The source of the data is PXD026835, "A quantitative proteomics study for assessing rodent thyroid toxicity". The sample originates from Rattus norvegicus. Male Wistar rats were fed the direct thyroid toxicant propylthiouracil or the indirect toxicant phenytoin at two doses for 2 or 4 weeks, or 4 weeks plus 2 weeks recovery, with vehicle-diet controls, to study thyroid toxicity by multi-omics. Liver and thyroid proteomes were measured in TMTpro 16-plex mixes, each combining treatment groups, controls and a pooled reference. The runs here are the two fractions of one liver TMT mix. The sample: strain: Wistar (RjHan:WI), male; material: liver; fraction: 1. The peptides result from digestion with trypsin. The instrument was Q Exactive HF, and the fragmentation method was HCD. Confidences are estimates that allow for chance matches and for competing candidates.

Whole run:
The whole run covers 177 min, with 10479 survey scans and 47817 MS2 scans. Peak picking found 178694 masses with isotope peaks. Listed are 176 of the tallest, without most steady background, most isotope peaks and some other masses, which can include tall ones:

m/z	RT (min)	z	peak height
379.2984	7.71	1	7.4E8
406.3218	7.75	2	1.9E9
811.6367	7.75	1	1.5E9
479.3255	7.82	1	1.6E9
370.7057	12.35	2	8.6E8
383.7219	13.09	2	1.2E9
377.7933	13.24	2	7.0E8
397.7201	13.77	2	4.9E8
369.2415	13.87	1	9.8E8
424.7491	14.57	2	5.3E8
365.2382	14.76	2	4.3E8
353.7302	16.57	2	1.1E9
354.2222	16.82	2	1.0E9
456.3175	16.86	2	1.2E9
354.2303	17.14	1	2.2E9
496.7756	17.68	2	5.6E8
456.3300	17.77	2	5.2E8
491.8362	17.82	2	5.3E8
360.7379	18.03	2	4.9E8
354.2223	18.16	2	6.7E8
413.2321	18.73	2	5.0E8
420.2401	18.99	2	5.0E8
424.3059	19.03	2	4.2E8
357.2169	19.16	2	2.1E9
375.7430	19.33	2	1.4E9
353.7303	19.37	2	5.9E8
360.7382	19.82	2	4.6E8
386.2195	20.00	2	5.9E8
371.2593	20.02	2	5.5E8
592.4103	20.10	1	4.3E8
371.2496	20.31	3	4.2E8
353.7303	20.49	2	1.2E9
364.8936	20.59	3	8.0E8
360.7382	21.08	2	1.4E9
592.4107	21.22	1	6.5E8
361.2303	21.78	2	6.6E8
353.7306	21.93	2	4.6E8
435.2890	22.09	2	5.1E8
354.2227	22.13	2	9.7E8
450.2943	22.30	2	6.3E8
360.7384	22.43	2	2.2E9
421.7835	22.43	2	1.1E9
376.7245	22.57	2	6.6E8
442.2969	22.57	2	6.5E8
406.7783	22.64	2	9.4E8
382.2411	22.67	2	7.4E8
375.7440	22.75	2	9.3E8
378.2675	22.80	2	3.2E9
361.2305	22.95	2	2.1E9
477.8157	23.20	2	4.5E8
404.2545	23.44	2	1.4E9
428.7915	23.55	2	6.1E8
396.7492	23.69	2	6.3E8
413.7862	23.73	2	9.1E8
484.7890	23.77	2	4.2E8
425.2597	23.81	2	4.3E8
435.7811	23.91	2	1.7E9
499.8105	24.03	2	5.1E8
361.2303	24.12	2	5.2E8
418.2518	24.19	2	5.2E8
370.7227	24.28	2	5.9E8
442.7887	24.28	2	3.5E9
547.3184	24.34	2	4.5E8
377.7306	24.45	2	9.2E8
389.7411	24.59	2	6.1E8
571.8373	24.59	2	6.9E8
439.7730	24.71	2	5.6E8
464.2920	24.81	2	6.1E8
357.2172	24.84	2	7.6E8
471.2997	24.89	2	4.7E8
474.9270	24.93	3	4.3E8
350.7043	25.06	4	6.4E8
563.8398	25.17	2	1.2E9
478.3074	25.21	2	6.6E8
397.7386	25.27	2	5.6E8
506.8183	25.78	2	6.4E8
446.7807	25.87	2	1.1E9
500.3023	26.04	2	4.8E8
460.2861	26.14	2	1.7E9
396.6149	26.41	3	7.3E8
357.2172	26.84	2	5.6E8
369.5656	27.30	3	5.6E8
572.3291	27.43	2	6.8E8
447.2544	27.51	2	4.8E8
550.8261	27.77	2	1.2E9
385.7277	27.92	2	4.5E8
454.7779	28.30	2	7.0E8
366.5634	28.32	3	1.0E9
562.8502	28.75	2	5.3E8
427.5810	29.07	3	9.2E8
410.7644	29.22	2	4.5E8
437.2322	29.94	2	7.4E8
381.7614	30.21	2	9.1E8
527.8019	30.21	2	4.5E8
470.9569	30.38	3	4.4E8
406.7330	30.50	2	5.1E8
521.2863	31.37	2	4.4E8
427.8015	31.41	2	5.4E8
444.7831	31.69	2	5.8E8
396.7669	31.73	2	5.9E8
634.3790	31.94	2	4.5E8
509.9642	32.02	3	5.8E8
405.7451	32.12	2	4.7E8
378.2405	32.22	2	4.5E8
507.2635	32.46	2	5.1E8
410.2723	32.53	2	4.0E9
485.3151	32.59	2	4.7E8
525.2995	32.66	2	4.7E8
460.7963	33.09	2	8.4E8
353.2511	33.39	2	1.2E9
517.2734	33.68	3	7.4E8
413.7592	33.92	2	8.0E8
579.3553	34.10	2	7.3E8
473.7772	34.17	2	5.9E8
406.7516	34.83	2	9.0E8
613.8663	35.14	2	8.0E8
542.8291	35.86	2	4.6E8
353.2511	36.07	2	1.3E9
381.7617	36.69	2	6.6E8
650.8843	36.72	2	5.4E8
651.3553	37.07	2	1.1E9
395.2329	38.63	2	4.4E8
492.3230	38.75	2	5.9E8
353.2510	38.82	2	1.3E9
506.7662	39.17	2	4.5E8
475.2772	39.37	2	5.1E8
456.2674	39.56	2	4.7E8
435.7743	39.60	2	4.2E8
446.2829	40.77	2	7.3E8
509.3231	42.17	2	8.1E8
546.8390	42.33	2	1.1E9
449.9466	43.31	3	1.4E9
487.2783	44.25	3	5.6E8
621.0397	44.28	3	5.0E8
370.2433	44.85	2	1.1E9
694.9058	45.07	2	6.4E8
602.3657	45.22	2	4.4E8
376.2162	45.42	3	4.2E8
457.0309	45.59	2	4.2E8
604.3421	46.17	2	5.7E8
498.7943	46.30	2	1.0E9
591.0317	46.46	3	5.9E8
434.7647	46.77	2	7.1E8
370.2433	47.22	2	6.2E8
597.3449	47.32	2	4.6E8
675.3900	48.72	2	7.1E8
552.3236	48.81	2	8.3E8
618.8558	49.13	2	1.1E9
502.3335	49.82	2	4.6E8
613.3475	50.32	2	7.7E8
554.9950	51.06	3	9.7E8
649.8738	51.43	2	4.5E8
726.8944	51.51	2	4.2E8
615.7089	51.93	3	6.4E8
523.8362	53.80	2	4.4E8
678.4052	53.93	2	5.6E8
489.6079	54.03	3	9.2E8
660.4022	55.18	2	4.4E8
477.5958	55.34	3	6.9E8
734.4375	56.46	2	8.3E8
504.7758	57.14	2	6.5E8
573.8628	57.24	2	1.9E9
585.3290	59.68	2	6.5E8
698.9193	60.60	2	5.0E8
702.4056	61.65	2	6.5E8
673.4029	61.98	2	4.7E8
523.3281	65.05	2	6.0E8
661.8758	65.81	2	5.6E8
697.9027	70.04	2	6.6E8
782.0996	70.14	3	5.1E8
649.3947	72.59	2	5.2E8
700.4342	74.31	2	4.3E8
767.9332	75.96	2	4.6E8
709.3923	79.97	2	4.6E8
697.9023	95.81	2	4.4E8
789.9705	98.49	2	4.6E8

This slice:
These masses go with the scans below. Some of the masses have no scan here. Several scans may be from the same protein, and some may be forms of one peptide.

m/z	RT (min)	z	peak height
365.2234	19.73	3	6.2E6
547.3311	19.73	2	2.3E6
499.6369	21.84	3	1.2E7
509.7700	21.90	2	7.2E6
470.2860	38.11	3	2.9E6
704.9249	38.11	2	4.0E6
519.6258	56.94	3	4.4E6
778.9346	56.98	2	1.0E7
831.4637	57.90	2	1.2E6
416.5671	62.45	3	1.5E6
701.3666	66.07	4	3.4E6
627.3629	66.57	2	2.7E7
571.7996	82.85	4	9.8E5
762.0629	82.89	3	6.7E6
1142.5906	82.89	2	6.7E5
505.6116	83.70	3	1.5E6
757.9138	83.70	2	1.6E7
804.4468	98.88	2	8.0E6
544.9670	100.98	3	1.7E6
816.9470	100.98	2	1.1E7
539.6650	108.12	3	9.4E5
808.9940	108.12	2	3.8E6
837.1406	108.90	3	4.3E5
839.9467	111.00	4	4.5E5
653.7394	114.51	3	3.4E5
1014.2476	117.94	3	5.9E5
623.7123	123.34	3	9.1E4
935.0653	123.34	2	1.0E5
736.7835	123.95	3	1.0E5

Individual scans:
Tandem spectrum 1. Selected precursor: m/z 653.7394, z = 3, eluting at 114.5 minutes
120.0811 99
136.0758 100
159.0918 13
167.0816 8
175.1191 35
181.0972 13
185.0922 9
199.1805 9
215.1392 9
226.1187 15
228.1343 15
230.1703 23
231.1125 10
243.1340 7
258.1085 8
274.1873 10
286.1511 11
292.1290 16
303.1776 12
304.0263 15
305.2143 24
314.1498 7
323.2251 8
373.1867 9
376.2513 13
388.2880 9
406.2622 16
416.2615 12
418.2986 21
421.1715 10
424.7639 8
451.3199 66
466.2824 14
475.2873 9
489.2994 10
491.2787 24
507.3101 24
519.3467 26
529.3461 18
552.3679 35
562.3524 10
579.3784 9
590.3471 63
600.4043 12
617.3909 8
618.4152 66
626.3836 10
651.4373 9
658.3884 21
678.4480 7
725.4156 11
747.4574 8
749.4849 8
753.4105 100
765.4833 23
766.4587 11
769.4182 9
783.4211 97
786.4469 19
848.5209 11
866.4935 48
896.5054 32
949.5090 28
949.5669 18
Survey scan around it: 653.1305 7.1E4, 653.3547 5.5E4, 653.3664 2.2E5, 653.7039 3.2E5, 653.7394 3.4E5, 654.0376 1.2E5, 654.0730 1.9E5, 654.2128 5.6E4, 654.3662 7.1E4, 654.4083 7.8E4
Annotation:
120.0811 immonium F
305.2143 tag ion
418.2986 b1
451.3199 y1
519.3467 b2
552.3679 y2
600.4043 b3-H2O
618.4152 b3
651.4373 y3
765.4833 b4
766.4587 y4
848.5209 b5-H2O
949.5669 b6-H2O
Top candidate: [+304.2071]-LTVFTTLIDVTK[+304.2071] 99%

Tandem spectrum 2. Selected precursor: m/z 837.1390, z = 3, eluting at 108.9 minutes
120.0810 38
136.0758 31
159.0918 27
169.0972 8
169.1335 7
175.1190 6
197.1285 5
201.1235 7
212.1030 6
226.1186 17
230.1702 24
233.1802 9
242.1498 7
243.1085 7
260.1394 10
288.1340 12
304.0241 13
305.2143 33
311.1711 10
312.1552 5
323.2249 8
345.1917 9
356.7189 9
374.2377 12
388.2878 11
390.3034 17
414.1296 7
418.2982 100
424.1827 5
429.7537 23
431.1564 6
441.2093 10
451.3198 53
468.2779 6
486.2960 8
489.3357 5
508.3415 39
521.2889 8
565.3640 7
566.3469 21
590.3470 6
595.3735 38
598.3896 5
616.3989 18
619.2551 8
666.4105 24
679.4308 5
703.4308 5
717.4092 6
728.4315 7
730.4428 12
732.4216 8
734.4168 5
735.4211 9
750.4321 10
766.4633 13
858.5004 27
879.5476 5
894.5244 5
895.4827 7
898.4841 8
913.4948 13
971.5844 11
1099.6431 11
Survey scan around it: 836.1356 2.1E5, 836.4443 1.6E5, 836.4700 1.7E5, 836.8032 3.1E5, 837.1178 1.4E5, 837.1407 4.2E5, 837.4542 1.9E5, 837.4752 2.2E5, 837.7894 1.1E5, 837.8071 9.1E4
Annotation:
159.0918 immonium W
201.1235 internal-VT
242.1498 internal-QL
243.1085 internal-NQ
260.1394 internal-TW-CO
288.1340 internal-TW
305.2143 tag ion
390.3034 a1
418.2982 b1
431.1564 internal-WED
441.2093 internal-PTNQ
451.3198 y1
508.3415 y2
595.3735 y3
598.3896 b3-H2O
616.3989 b3
666.4105 y4
730.4428 b4
858.5004 b5
894.5244 y6
971.5844 b6
1099.6431 b7
Top candidate: [+304.2071]-LPTNQLQVTWEDLASGK[+304.2071] selected as M+1 99%

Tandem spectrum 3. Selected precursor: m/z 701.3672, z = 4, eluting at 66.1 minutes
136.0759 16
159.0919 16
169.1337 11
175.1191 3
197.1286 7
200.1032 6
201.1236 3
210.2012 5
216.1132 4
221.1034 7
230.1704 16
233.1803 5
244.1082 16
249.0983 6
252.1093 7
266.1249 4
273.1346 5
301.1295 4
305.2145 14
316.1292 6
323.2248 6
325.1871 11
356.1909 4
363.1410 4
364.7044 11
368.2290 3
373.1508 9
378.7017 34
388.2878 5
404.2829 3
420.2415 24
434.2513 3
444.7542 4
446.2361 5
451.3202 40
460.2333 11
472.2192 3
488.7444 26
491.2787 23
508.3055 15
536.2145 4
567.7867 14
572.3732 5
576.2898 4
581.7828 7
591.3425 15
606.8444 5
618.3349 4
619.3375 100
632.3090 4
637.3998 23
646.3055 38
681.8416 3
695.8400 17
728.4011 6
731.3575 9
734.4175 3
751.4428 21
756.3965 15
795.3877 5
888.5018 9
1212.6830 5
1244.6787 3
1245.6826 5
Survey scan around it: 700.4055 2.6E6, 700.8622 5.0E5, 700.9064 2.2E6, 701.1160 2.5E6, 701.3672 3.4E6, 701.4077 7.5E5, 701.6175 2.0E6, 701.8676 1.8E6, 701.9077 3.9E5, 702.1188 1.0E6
Annotation:
136.0759 immonium Y
159.0919 immonium W
169.1337 internal-PV-CO
197.1286 internal-PV
200.1032 internal-AQ
216.1132 internal-GW-CO
244.1082 internal-GW
252.1093 internal-HN
266.1249 internal-QH
273.1346 internal-HY-CO
301.1295 internal-HY
305.2145 tag ion
316.1292 internal-WE
325.1871 internal-QPV
373.1508 internal-GWE
378.7017 b4²⁺
420.2415 b1
444.7542 y4²⁺
451.3202 y1
460.2333 b5²⁺
472.2192 internal-GWEV
488.7444 b6²⁺
491.2787 b2
536.2145 internal-YGWE
576.2898 internal-PVQHN
581.7828 b7²⁺
591.3425 a3
606.8444 y7²⁺
619.3375 b3
637.3998 y2
646.3055 b8²⁺
695.8400 b9²⁺
728.4011 a4
731.3575 b10²⁺
734.4175 y3-NH3
751.4428 y3
756.3965 b4
795.3877 b11²⁺
888.5018 y4
1212.6830 y7
Top candidate: [+304.2071]-DAQHYGWEVAQPVQHNWK[+304.2071] selected as M+1 99%

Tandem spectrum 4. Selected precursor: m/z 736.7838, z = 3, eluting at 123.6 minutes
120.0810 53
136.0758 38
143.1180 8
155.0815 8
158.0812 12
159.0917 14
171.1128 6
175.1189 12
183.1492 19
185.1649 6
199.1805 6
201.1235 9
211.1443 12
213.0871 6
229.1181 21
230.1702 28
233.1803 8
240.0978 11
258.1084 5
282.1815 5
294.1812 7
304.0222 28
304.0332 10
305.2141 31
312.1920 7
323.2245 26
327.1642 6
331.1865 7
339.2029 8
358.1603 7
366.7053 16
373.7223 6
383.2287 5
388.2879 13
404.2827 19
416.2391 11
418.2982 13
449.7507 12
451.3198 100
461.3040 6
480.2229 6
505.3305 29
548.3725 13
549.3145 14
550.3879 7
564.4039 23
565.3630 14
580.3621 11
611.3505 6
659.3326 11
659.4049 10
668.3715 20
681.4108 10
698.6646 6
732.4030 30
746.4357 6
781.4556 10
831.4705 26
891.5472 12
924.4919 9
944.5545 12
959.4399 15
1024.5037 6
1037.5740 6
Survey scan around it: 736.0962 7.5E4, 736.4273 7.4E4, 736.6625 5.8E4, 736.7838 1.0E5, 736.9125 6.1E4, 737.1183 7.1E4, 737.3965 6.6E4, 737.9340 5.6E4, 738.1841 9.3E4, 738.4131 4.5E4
Annotation: -
Top candidate: none found

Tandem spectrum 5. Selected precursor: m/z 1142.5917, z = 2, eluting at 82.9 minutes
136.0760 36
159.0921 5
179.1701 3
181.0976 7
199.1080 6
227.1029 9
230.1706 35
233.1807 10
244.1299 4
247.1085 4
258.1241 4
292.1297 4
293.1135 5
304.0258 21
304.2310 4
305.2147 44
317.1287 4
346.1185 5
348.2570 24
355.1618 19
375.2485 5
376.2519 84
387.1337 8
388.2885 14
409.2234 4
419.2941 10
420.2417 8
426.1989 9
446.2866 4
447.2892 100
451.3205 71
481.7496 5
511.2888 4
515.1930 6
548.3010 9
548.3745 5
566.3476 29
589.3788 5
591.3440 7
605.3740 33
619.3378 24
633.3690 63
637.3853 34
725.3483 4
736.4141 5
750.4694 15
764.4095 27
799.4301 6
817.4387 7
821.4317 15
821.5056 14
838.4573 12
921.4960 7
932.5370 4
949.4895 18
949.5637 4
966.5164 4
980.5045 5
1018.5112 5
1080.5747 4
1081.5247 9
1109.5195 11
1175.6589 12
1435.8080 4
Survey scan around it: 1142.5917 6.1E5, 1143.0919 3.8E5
Annotation:
159.0921 immonium W
199.1080 internal-PE-CO
227.1029 internal-PE
258.1241 internal-AW
305.2147 tag ion
317.1287 internal-MGQ
346.1185 internal-GQC[+57.0215]
348.2570 a1
355.1618 internal-PEQ
376.2519 b1
387.1337 internal-C[+57.0215]PE
419.2941 a2
426.1989 internal-PEQA
447.2892 b2
451.3205 y1
515.1930 internal-QC[+57.0215]PE
566.3476 y2
605.3740 a3
633.3690 b3
637.3853 y3
736.4141 a4
750.4694 y4
764.4095 b4
821.4317 b5
821.5056 y5
921.4960 a6
932.5370 y6-NH3
949.4895 b6
949.5637 y6
1081.5247 a7
1109.5195 b7
1175.6589 y8
Top candidate: [+304.2071]-AAWMGQC[+57.0215]PEQALADK[+304.2071] 99%

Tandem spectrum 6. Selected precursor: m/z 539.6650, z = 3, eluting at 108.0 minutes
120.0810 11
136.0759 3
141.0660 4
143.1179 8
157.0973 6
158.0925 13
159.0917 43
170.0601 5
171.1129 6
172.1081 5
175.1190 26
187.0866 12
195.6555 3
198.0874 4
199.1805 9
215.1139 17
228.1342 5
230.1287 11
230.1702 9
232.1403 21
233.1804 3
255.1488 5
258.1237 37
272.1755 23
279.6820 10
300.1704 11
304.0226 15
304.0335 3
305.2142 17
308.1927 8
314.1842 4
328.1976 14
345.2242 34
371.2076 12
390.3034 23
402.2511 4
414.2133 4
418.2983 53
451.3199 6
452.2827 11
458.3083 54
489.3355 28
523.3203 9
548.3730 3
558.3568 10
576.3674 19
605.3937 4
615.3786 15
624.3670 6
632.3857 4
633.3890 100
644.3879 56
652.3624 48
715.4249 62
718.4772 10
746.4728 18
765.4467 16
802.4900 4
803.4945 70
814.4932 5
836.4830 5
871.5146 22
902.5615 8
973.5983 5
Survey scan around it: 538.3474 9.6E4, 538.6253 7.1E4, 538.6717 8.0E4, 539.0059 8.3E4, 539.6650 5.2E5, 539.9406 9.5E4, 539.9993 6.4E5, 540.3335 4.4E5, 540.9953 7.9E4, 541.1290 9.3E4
Annotation:
143.1179 internal-GL-CO
157.0973 internal-GV
158.0925 y1-NH3
159.0917 immonium W
171.1129 internal-GL
175.1190 y1
215.1139 y2-NH3
228.1342 internal-GLG
230.1287 internal-AW-CO
232.1403 y2
258.1237 internal-AW
272.1755 internal-WI-CO
300.1704 internal-WI
305.2142 tag ion
314.1842 y5-NH3²⁺
328.1976 y3-NH3
345.2242 y3
371.2076 internal-AWI
390.3034 a1
414.2133 internal-GVAW
418.2983 b1
458.3083 y4
489.3355 b2
548.3730 a3
558.3568 b3-H2O
576.3674 b3
605.3937 a4
615.3786 b4-H2O
633.3890 b4
644.3879 y5
715.4249 y6
718.4772 a5
746.4728 b5
803.4945 b6
814.4932 y7
871.5146 y8
902.5615 b7
973.5983 b8
Top candidate: [+304.2071]-IASGLGVAWIIGR 99%

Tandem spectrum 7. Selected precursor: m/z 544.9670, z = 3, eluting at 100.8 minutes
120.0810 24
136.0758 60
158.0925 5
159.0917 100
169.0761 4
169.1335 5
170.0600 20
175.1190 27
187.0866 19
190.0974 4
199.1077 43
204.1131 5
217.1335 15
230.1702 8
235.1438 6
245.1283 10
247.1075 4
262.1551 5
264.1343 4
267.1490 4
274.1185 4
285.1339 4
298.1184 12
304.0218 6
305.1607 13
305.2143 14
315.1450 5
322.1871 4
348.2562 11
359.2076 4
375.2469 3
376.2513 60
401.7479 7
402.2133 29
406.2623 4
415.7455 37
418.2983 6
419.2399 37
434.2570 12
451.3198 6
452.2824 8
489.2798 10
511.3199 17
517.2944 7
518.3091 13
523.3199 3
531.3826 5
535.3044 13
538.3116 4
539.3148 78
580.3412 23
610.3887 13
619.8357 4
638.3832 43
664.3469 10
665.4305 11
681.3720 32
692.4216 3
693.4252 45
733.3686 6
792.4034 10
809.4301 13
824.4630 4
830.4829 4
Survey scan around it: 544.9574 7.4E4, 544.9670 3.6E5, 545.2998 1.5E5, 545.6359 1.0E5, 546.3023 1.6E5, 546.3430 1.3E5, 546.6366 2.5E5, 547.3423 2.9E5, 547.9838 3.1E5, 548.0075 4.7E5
Annotation:
120.0810 immonium F
136.0758 immonium Y
158.0925 y1-NH3
159.0917 immonium W
175.1190 y1
217.1335 internal-PF-CO
245.1283 internal-PF
305.1607 y2-NH3
305.2143 tag ion
315.1450 internal-WQ
322.1871 y2
348.2562 a1
376.2513 b1
402.2133 y3-NH3
419.2399 y3
511.3199 a2
518.3091 y4
539.3148 b2
610.3887 a3
638.3832 b3
664.3469 y5-NH3
681.3720 y5
792.4034 y6-NH3
809.4301 y6
824.4630 b4
Top candidate: [+304.2071]-AYVWQYVPFR 99%

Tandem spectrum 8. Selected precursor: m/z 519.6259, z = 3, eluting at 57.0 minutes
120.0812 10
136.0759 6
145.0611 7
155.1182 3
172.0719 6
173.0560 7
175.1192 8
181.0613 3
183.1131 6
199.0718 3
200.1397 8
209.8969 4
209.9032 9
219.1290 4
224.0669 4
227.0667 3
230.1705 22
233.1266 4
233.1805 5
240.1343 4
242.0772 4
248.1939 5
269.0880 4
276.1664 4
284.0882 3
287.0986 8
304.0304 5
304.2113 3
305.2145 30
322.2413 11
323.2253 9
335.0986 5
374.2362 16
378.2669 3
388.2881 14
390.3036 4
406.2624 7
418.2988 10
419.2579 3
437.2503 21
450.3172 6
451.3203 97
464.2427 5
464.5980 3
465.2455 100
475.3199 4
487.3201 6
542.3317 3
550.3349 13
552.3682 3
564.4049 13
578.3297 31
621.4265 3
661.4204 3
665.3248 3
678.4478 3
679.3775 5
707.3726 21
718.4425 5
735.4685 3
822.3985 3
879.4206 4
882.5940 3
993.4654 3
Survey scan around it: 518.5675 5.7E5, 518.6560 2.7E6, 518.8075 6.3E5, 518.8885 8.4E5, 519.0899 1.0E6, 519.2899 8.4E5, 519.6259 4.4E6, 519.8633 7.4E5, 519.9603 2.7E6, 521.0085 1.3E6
Annotation:
145.0611 internal-N[+0.9840]G-CO
172.0719 internal-GN
173.0560 internal-N[+0.9840]G
287.0986 internal-N[+0.9840]GN
305.2145 tag ion
437.2503 a1
451.3203 y1
465.2455 b1
550.3349 a2
564.4049 y2
578.3297 b2
661.4204 y3-NH3
678.4478 y3
679.3775 a3
707.3726 b3
718.4425 y4-NH3
735.4685 y4
822.3985 b4
879.4206 b5
993.4654 b6
Top candidate: [+304.2071]-C[+57.0215]LEN[+0.9840]GNLK[+304.2071] 99%

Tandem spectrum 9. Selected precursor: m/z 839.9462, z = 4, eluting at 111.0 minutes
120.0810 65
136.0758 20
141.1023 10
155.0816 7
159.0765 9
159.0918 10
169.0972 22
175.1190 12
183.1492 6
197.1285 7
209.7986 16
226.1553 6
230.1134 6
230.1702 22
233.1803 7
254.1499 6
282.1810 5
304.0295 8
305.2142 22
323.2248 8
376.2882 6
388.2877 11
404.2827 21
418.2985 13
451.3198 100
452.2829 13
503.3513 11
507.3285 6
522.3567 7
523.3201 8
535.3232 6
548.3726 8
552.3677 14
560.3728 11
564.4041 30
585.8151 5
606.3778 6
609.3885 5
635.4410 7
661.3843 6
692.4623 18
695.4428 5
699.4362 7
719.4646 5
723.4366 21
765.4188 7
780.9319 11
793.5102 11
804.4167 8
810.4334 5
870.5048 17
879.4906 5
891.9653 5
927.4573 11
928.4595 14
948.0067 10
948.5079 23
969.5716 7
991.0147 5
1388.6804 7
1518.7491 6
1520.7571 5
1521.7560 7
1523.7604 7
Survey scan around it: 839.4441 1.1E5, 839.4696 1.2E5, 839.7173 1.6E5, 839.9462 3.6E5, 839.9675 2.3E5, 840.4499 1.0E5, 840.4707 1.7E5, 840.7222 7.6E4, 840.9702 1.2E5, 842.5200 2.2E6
Annotation:
120.0810 immonium F
305.2142 tag ion
418.2985 b1
451.3198 y1
552.3677 y2
585.8151 b8²⁺
606.3778 b3
699.4362 y3
719.4646 b4
804.4167 b12²⁺
879.4906 b5
Top candidate: [+304.2071]-LSTIC[+57.0215]PGHVHSNIFQN[+0.9840]FITGEFTK[+304.2071] 65%; alternatively [+304.2071]-LSTIC[+57.0215]PGHVHSNIFQ[+0.9840]NFITGEFTK[+304.2071] 15%; alternatively [+304.2071]-LSTIC[+57.0215]PGHVHSN[+0.9840]IFQNFITGEFTK[+304.2071] 5%; alternatively another sequence or form 15%

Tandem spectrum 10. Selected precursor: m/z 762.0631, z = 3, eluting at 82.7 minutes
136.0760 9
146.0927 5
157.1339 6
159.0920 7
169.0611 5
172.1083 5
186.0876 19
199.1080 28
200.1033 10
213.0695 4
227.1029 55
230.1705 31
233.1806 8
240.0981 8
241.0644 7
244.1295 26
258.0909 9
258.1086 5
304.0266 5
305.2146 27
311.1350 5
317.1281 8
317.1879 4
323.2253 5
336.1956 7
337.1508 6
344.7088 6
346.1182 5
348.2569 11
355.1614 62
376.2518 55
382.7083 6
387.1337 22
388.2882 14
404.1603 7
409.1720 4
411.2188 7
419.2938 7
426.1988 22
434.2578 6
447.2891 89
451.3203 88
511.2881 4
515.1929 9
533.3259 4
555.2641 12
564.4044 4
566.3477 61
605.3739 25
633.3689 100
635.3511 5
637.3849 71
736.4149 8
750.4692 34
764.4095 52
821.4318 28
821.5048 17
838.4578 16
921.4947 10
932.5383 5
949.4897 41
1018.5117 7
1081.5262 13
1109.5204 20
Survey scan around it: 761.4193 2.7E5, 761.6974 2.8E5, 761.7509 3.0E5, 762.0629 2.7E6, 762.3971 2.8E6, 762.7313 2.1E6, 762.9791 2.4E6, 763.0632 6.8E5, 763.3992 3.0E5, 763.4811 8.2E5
Same neutral mass as scan 5, at another charge and at about the same time. Recurring here: that scan's b5, b6, b7, y1, y2, y3, y4 and y5.
Annotation:
159.0920 immonium W
172.1083 internal-QA-CO
186.0876 internal-GQ
199.1080 internal-PE-CO
200.1033 internal-QA
227.1029 internal-PE
240.0981 internal-EQ-H2O
258.0909 internal-C[+57.0215]P
258.1086 internal-EQ
305.2146 tag ion
317.1281 internal-MGQ
337.1508 internal-PEQ-H2O
346.1182 internal-GQC[+57.0215]
348.2569 a1
355.1614 internal-PEQ
376.2518 b1
387.1337 internal-C[+57.0215]PE
419.2938 a2
426.1988 internal-PEQA
447.2891 b2
451.3203 y1
515.1929 internal-QC[+57.0215]PE
566.3477 y2
605.3739 a3
633.3689 b3
637.3849 y3
736.4149 a4
750.4692 y4
764.4095 b4
821.4318 b5
821.5048 y5
921.4947 a6
932.5383 y6-NH3
949.4897 b6
1081.5262 a7
1109.5204 b7
Top candidate: [+304.2071]-AAWMGQC[+57.0215]PEQALADK[+304.2071] 99%

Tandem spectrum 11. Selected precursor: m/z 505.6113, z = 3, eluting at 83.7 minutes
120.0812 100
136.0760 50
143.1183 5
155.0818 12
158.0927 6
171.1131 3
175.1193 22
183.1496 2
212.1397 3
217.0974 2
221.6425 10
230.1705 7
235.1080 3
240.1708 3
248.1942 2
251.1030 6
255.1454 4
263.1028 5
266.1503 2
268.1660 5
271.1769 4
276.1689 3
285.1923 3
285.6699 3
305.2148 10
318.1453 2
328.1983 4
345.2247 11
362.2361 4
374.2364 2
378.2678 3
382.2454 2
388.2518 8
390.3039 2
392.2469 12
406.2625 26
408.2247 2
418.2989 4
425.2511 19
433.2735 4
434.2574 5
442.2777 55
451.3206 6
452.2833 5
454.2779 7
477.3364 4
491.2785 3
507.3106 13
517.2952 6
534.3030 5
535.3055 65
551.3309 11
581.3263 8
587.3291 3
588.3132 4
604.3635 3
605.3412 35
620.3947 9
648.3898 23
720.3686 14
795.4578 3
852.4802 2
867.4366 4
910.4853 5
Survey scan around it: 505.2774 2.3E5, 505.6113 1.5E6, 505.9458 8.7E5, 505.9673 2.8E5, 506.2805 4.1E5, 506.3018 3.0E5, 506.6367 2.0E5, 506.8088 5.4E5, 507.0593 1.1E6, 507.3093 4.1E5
Annotation:
120.0812 immonium F
136.0760 immonium Y
143.1183 internal-GI-CO
155.0818 internal-PG
158.0927 y1-NH3
171.1131 internal-GI
175.1193 y1
221.6425 y4²⁺
235.1080 internal-FD-CO
263.1028 internal-FD
268.1660 internal-PGI
271.1769 y2-NH3
305.2148 tag ion
318.1453 internal-YPG
328.1983 y3-NH3
345.2247 y3
378.2678 a1
406.2625 b1
425.2511 y4-NH3
442.2777 y4
507.3106 a2
517.2952 b2-H2O
535.3055 b2
588.3132 y5-NH3
605.3412 y5
620.3947 a3
648.3898 b3
720.3686 y6
795.4578 b4
867.4366 y7
910.4853 b5
Top candidate: [+304.2071]-TELFDYPGIR 99%

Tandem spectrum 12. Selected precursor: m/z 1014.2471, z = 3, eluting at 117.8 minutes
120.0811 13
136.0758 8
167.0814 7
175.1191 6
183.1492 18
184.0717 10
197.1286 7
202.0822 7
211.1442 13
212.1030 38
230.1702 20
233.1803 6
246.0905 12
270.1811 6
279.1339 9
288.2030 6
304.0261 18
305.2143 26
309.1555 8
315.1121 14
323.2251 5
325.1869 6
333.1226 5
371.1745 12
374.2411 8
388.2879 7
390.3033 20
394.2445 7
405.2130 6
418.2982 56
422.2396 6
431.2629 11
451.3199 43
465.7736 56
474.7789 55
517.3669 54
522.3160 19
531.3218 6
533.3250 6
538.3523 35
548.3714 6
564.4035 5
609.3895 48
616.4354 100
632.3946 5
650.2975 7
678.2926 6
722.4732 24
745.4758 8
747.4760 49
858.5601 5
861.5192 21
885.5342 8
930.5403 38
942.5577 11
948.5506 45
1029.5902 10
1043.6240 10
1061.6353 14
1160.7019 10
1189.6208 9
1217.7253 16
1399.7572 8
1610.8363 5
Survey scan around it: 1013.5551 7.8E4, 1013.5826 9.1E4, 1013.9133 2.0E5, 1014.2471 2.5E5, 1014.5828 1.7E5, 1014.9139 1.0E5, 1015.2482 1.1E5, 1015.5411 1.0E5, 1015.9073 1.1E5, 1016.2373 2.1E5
Annotation:
136.0758 immonium Y
183.1492 internal-PL-CO
184.0717 internal-NS-H2O
197.1286 internal-VP
202.0822 internal-NS
211.1442 internal-PL
212.1030 internal-PN
246.0905 internal-MN
270.1811 internal-LVG
305.2143 tag ion
309.1555 internal-PNP
315.1121 internal-MNS-H2O
325.1869 internal-NPL
333.1226 internal-MNS
371.1745 internal-PLC[+57.0215]
390.3033 a1
405.2130 internal-GYIA
418.2982 b1
422.2396 internal-PNPL
451.3199 y1
517.3669 b2
538.3523 y2
609.3895 y3
616.4354 b3
678.2926 internal-PLC[+57.0215]SGY
722.4732 y4
747.4760 b4
861.5192 b5
885.5342 y5
930.5403 b6-H2O
942.5577 y6
948.5506 b6
1029.5902 y7
1043.6240 b7-H2O
1061.6353 b7
1160.7019 b8
1189.6208 y8
1217.7253 b9
1399.7572 y10
Top candidate: [+304.2071]-IVVMNSLVGIVPNPLC[+57.0215]SGYIASK[+304.2071] selected as M+1 99%

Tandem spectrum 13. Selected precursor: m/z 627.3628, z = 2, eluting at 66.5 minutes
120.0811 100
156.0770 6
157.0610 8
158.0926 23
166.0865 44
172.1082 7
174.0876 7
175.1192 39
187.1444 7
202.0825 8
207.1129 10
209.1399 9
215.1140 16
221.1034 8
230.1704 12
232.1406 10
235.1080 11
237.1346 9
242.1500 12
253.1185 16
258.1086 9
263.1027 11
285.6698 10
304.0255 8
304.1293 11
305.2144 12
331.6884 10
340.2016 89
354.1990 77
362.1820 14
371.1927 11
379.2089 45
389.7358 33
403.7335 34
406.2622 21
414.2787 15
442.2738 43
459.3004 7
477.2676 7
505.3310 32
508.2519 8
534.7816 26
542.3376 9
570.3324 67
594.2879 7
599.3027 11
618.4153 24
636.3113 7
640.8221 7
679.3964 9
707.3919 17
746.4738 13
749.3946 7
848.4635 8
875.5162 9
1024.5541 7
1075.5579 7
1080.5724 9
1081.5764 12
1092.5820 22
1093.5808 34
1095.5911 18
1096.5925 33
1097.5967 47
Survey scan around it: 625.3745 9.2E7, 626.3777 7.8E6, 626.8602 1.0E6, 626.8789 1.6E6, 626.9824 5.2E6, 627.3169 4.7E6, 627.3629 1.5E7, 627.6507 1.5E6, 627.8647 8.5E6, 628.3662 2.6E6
Annotation:
120.0811 immonium F
158.0926 y1-NH3
175.1192 y1
215.1140 y2-NH3
232.1406 y2
305.2144 tag ion
362.1820 y3-NH3
371.1927 internal-LQE
379.2089 y3
406.2622 b1
505.3310 b2
508.2519 y4
618.4153 b3
636.3113 y5
746.4738 b4
749.3946 y6
848.4635 y7
875.5162 b5
Top candidate: [+304.2071]-TVLQEFGR 99%

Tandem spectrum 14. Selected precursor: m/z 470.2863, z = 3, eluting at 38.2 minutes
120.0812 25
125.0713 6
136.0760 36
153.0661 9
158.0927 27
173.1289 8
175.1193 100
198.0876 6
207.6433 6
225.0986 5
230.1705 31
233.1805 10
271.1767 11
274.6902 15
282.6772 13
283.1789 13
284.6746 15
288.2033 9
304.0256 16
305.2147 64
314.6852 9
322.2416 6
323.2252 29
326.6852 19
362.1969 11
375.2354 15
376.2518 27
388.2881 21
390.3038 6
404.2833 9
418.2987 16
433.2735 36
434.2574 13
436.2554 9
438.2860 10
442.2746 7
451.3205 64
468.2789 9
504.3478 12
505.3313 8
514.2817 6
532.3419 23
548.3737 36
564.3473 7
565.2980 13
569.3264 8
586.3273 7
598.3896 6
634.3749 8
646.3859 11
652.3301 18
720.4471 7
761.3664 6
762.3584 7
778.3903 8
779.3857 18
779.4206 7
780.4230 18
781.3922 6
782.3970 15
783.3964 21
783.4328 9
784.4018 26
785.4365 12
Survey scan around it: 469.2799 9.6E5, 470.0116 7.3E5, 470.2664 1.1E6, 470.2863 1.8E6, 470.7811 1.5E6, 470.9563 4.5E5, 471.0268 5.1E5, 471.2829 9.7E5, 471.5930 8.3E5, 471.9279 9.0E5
Annotation:
274.6902 y2²⁺
305.2147 tag ion
376.2518 b1
433.2735 b2
451.3205 y1
504.3478 a3
532.3419 b3
548.3737 y2
646.3859 b4
Top candidate: [+304.2071]-AGVNTNPK[+304.2071] 99%

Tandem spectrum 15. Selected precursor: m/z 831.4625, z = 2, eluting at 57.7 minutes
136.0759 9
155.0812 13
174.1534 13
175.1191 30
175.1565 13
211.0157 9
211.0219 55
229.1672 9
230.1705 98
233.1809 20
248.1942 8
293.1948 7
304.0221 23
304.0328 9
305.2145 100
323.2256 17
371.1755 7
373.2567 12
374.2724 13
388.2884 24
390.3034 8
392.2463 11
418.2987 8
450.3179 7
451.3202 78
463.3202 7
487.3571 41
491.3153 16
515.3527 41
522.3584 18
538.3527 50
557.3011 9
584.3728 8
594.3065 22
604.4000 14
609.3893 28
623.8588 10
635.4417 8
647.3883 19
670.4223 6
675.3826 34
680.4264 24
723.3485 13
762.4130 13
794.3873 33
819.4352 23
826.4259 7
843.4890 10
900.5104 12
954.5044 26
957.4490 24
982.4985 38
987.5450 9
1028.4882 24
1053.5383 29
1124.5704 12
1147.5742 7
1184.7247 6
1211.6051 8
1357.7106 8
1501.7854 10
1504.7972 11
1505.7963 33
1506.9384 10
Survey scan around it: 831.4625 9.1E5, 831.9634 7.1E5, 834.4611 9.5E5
Annotation:
136.0759 immonium Y
305.2145 tag ion
374.2724 a1
451.3202 y1
487.3571 a2
515.3527 b2
538.3527 y2
609.3893 y3
647.3883 a3
675.3826 b3
680.4264 y4
762.4130 b4
819.4352 b5
843.4890 y5
900.5104 y6
954.5044 a6
982.4985 b6
987.5450 y7
1053.5383 b7
1124.5704 b8
1147.5742 y8
1211.6051 b9
Top candidate: [+304.2071]-PLC[+57.0215]SGYAASK[+304.2071] 99%

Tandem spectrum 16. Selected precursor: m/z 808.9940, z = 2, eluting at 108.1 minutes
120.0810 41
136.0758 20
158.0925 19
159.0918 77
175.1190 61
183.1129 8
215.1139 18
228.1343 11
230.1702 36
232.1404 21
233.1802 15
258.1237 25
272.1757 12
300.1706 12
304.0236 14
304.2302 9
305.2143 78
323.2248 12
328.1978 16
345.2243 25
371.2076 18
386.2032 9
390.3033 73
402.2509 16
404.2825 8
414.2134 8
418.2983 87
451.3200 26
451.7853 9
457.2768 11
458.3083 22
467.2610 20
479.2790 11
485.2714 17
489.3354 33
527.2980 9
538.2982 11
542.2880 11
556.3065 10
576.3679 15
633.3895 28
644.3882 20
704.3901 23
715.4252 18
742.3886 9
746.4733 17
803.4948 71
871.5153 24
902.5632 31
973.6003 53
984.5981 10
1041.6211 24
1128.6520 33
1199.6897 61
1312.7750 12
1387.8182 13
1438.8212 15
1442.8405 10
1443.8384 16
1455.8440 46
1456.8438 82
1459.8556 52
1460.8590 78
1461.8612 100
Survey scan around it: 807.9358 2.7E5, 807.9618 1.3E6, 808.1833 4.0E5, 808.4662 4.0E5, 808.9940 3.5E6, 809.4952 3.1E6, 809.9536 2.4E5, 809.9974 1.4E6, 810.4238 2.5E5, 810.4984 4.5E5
The same neutral mass as scan 6, in a different charge state and at about the same time. Recurring here: scan 6's b8, y1, y2, y3, y4, y5, y6 and y8.
Annotation:
158.0925 y1-NH3
159.0918 immonium W
175.1190 y1
215.1139 y2-NH3
228.1343 internal-GLG
232.1404 y2
258.1237 internal-AW
272.1757 internal-WI-CO
300.1706 internal-WI
305.2143 tag ion
328.1978 y3-NH3
345.2243 y3
371.2076 internal-AWI
390.3033 a1
414.2134 internal-GVAW
418.2983 b1
458.3083 y4
489.3354 b2
576.3679 b3
633.3895 b4
644.3882 y5
715.4252 y6
746.4733 b5
803.4948 b6
871.5153 y8
902.5632 b7
973.6003 b8
984.5981 y9
1041.6211 y10
1128.6520 y11
1199.6897 y12
Top candidate: [+304.2071]-IASGLGVAWIIGR 99%

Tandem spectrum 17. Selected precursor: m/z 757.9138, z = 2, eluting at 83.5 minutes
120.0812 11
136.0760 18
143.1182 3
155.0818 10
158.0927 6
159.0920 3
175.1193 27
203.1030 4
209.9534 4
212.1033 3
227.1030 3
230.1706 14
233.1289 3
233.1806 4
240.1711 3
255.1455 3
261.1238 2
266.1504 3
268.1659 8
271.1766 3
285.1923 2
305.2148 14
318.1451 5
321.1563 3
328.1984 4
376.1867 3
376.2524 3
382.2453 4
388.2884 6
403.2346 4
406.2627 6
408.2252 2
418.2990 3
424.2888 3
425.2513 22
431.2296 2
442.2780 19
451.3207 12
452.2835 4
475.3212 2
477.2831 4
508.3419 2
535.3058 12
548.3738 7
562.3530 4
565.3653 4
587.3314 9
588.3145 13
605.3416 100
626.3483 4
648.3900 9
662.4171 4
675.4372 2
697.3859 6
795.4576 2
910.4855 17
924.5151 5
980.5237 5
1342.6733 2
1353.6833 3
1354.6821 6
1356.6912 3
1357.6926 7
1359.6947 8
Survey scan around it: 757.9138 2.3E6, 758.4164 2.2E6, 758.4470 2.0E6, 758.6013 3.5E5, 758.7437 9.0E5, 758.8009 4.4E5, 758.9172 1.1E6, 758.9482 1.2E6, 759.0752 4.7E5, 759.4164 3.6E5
The same neutral mass as scan 11, in a different charge state and at about the same time. Recurring here: that scan's b1, b2, b3, b4, b5, y1, y4 and y5.
Annotation:
120.0812 immonium F
136.0760 immonium Y
155.0818 internal-PG
158.0927 y1-NH3
175.1193 y1
233.1289 internal-YP-CO
261.1238 internal-YP
268.1659 internal-PGI
271.1766 y2-NH3
305.2148 tag ion
318.1451 internal-YPG
328.1984 y3-NH3
376.1867 internal-LFD
406.2627 b1
425.2513 y4-NH3
431.2296 internal-YPGI
442.2780 y4
535.3058 b2
588.3145 y5-NH3
605.3416 y5
648.3900 b3
795.4576 b4
910.4855 b5
980.5237 y8
Top candidate: [+304.2071]-TELFDYPGIR 99%

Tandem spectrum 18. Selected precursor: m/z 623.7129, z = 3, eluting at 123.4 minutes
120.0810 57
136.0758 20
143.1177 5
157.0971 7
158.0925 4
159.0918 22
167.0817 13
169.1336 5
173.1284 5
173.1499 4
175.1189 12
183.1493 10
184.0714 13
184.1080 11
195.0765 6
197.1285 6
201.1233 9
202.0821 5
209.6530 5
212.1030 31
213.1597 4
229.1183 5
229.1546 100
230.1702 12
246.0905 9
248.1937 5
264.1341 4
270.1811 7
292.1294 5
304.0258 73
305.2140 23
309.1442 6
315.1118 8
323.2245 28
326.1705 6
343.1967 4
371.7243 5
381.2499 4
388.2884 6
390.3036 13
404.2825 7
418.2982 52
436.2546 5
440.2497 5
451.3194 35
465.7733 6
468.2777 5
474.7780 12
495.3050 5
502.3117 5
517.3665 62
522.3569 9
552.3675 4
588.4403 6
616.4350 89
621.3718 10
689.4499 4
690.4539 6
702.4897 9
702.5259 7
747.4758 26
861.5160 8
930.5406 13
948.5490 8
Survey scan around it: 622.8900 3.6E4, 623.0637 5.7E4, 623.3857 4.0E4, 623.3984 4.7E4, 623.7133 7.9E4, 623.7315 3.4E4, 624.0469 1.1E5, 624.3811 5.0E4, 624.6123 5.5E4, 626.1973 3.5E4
Annotation:
157.0971 internal-VG
169.1336 internal-VP-CO
173.1284 internal-SL-CO
184.0714 internal-NS-H2O
184.1080 internal-PN-CO
197.1285 internal-VP
201.1233 internal-SL
202.0821 internal-NS
212.1030 internal-PN
213.1597 internal-LV
229.1546 y2
246.0905 internal-MN
270.1811 internal-LVG
305.2140 tag ion
326.1705 y3-NH3
343.1967 y3
390.3036 a1
418.2982 b1
440.2497 y4
517.3665 b2
588.4403 a3
616.4350 b3
747.4758 b4
861.5160 b5
930.5406 b6-H2O
948.5490 b6
Top candidate: [+304.2071]-IVVMNSLVGIVPNPL 99%

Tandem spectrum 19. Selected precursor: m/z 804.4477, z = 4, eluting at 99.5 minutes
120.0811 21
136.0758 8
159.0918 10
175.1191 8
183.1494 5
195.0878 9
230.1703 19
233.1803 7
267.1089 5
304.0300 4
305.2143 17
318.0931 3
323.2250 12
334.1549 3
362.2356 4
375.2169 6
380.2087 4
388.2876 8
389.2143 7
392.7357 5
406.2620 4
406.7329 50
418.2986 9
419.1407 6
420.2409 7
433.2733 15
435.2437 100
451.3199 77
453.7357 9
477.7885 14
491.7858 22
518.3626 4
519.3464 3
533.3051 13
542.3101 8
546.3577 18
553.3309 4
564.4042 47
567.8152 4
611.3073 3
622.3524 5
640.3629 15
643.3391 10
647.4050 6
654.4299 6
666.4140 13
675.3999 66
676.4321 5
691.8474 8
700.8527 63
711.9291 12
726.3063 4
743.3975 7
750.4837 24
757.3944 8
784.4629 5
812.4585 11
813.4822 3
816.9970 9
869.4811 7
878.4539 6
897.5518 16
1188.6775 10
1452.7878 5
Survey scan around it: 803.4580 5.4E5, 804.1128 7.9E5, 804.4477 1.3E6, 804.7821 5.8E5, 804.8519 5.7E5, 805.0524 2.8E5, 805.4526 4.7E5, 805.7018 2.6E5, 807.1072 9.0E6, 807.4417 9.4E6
Annotation:
120.0811 immonium F
159.0918 immonium W
195.0878 internal-HG
267.1089 internal-EH
305.2143 tag ion
318.0931 internal-SDD
334.1549 internal-FW
362.2356 b1
406.7329 b5²⁺
419.1407 internal-TSDD
433.2733 b2
435.2437 b6²⁺
451.3199 y1
491.7858 b7²⁺
518.3626 a3
533.3051 b8-H2O²⁺
542.3101 b8²⁺
546.3577 b3
643.3391 b10²⁺
647.4050 a4
675.3999 b4
691.8474 b11-H2O²⁺
700.8527 b11²⁺
757.3944 b12²⁺
784.4629 a5
812.4585 b5
869.4811 b6
Top candidate: [+304.2071]-GALEHGITSDDIFWLK[+304.2071]ESPGK[+304.2071] selected as M+2 90%

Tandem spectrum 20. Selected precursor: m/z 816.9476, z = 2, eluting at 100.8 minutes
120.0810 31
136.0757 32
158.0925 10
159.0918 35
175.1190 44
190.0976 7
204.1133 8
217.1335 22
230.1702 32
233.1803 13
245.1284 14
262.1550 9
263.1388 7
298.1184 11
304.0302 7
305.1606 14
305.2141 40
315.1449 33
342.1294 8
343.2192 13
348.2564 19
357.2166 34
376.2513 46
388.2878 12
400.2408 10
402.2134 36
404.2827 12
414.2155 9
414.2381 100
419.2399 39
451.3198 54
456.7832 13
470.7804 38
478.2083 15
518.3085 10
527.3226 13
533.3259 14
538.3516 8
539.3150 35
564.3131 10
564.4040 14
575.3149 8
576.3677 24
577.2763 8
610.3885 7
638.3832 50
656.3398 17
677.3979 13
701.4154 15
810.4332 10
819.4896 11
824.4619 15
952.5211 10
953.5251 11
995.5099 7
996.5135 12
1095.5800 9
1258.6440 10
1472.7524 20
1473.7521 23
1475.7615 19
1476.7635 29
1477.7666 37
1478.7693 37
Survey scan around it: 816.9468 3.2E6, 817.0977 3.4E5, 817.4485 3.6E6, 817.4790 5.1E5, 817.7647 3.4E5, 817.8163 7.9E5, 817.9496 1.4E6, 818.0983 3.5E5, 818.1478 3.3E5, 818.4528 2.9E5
The same neutral mass as scan 7, in a different charge state and at about the same time. Recurring here: scan 7's b1, b2, b3, b4, y1, y3 and y4.
Annotation:
120.0810 immonium F
136.0757 immonium Y
158.0925 y1-NH3
159.0918 immonium W
175.1190 y1
305.1606 y2-NH3
305.2141 tag ion
348.2564 a1
376.2513 b1
402.2134 y3-NH3
414.2155 internal-VWQ
419.2399 y3
478.2083 internal-WQY
518.3085 y4
539.3150 b2
577.2763 internal-YVWQ
610.3885 a3
638.3832 b3
824.4619 b4
952.5211 b5
953.5251 b5 13C
995.5099 y7
Top candidate: [+304.2071]-AYVWQYVPFR 99%

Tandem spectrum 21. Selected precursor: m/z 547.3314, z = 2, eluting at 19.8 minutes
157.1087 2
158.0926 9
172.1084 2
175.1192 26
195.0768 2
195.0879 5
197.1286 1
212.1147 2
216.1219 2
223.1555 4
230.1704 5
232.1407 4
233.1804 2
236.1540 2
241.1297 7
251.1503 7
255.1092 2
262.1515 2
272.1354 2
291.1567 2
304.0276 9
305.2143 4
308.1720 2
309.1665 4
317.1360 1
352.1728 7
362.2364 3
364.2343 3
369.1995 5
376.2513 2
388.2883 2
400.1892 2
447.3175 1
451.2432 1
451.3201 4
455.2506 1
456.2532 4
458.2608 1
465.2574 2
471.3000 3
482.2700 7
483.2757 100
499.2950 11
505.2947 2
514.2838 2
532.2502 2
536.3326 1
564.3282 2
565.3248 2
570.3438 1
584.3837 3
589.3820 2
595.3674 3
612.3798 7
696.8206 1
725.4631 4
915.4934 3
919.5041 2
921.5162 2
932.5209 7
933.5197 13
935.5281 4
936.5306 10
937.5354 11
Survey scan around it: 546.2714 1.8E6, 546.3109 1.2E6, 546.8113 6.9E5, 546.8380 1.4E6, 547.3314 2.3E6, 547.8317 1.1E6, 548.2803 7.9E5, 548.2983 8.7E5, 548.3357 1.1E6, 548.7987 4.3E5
Annotation:
157.1087 y1-H2O
158.0926 y1-NH3
175.1192 y1
232.1407 y2
305.2143 tag ion
308.1720 internal-LHG
352.1728 y3-NH3
362.2364 b1
364.2343 internal-HLL
369.1995 y3
465.2574 y4-NH3
471.3000 a2
499.2950 b2
584.3837 a3
595.3674 y5
612.3798 b3
725.4631 b4
Top candidate: [+304.2071]-GHLLHGR 99%

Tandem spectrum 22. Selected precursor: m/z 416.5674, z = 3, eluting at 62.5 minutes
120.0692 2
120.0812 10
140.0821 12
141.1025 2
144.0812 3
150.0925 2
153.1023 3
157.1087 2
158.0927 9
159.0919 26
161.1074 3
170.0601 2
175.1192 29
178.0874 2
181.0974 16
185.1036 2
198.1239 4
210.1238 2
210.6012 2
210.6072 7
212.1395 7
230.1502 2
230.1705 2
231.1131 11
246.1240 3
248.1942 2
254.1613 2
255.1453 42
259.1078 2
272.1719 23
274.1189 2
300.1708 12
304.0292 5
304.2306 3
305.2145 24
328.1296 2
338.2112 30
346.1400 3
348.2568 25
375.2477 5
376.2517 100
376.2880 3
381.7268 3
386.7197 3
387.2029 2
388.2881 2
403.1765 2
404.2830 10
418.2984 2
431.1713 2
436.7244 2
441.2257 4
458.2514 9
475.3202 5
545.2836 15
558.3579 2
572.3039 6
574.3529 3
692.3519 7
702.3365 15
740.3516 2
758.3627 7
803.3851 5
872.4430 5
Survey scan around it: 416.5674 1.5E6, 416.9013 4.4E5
Annotation: -
Top candidate: not identified

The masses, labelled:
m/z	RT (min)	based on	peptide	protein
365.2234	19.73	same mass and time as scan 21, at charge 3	[+304.2071]-GHLLHGR	Asah1
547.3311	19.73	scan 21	[+304.2071]-GHLLHGR	Asah1
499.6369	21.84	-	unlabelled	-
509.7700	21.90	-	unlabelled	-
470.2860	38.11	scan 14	[+304.2071]-AGVNTNPK[+304.2071]	Txnrd2
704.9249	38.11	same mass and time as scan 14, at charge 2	[+304.2071]-AGVNTNPK[+304.2071]	Txnrd2
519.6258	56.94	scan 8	[+304.2071]-C[+57.0215]LEN[+0.9840]GNLK[+304.2071]	Dehydrogenase/reductase SDR family member 7-like (M0R4N4)
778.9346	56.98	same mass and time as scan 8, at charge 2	[+304.2071]-C[+57.0215]LEN[+0.9840]GNLK[+304.2071]	Dehydrogenase/reductase SDR family member 7-like (M0R4N4)
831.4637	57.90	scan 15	[+304.2071]-PLC[+57.0215]SGYAASK[+304.2071]	a variant or close relative of Dehydrogenase/reductase SDR family member 7-like (M0R4N4)
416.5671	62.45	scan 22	unlabelled	-
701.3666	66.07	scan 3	[+304.2071]-DAQHYGWEVAQPVQHNWK[+304.2071] selected as M+1	Txnrd2
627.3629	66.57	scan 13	[+304.2071]-TVLQEFGR	Dehydrogenase/reductase SDR family member 7-like (M0R4N4)
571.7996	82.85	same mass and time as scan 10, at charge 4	[+304.2071]-AAWMGQC[+57.0215]PEQALADK[+304.2071]	Dehydrogenase/reductase SDR family member 7-like (M0R4N4)
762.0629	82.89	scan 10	[+304.2071]-AAWMGQC[+57.0215]PEQALADK[+304.2071]	Dehydrogenase/reductase SDR family member 7-like (M0R4N4)
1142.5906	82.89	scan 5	[+304.2071]-AAWMGQC[+57.0215]PEQALADK[+304.2071]	Dehydrogenase/reductase SDR family member 7-like (M0R4N4)
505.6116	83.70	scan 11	[+304.2071]-TELFDYPGIR	Dehydrogenase/reductase SDR family member 7-like (M0R4N4)
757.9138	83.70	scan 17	[+304.2071]-TELFDYPGIR	Dehydrogenase/reductase SDR family member 7-like (M0R4N4)
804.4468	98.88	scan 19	[+304.2071]-GALEHGITSDDIFWLK[+304.2071]ESPGK[+304.2071] selected as M+2	Txnrd2
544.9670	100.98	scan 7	[+304.2071]-AYVWQYVPFR	Dehydrogenase/reductase SDR family member 7-like (M0R4N4)
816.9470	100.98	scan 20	[+304.2071]-AYVWQYVPFR	Dehydrogenase/reductase SDR family member 7-like (M0R4N4)
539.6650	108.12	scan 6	[+304.2071]-IASGLGVAWIIGR	Mgst3
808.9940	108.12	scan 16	[+304.2071]-IASGLGVAWIIGR	Mgst3
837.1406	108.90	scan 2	[+304.2071]-LPTNQLQVTWEDLASGK[+304.2071] selected as M+1	Txnrd2
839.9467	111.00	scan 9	[+304.2071]-LSTIC[+57.0215]PGHVHSNIFQN[+0.9840]FITGEFTK[+304.2071] (uncertain)	Dehydrogenase/reductase SDR family member 7-like (M0R4N4)
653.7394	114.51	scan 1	[+304.2071]-LTVFTTLIDVTK[+304.2071]	Asah1
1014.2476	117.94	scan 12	[+304.2071]-IVVMNSLVGIVPNPLC[+57.0215]SGYIASK[+304.2071] selected as M+1	Dehydrogenase/reductase SDR family member 7-like (M0R4N4)
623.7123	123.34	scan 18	[+304.2071]-IVVMNSLVGIVPNPL	Dehydrogenase/reductase SDR family member 7-like (M0R4N4)
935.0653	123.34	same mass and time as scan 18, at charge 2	[+304.2071]-IVVMNSLVGIVPNPL	Dehydrogenase/reductase SDR family member 7-like (M0R4N4)
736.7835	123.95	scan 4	unlabelled	-

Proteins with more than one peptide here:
- Scans 1 and 21: 2 peptides of Acid ceramidase (Asah1, Q6P7S1). These scans cover residues 152-158 and 366-377 of its 394 residues.
- Scans 2, 3, 14 and 19: 4 peptides of Thioredoxin reductase 2, mitochondrial (Txnrd2, Q9Z0J5). These scans cover residues 111-128, 202-222, 289-305 and 332-339 of its 526 residues.
- Scans 5, 7, 8, 9, 10, 11, 12, 13, 15, 17, 18 and 20: 9 peptides of Dehydrogenase/reductase SDR family member 7-like (LOC120093108, M0R4N4) or of its close relatives.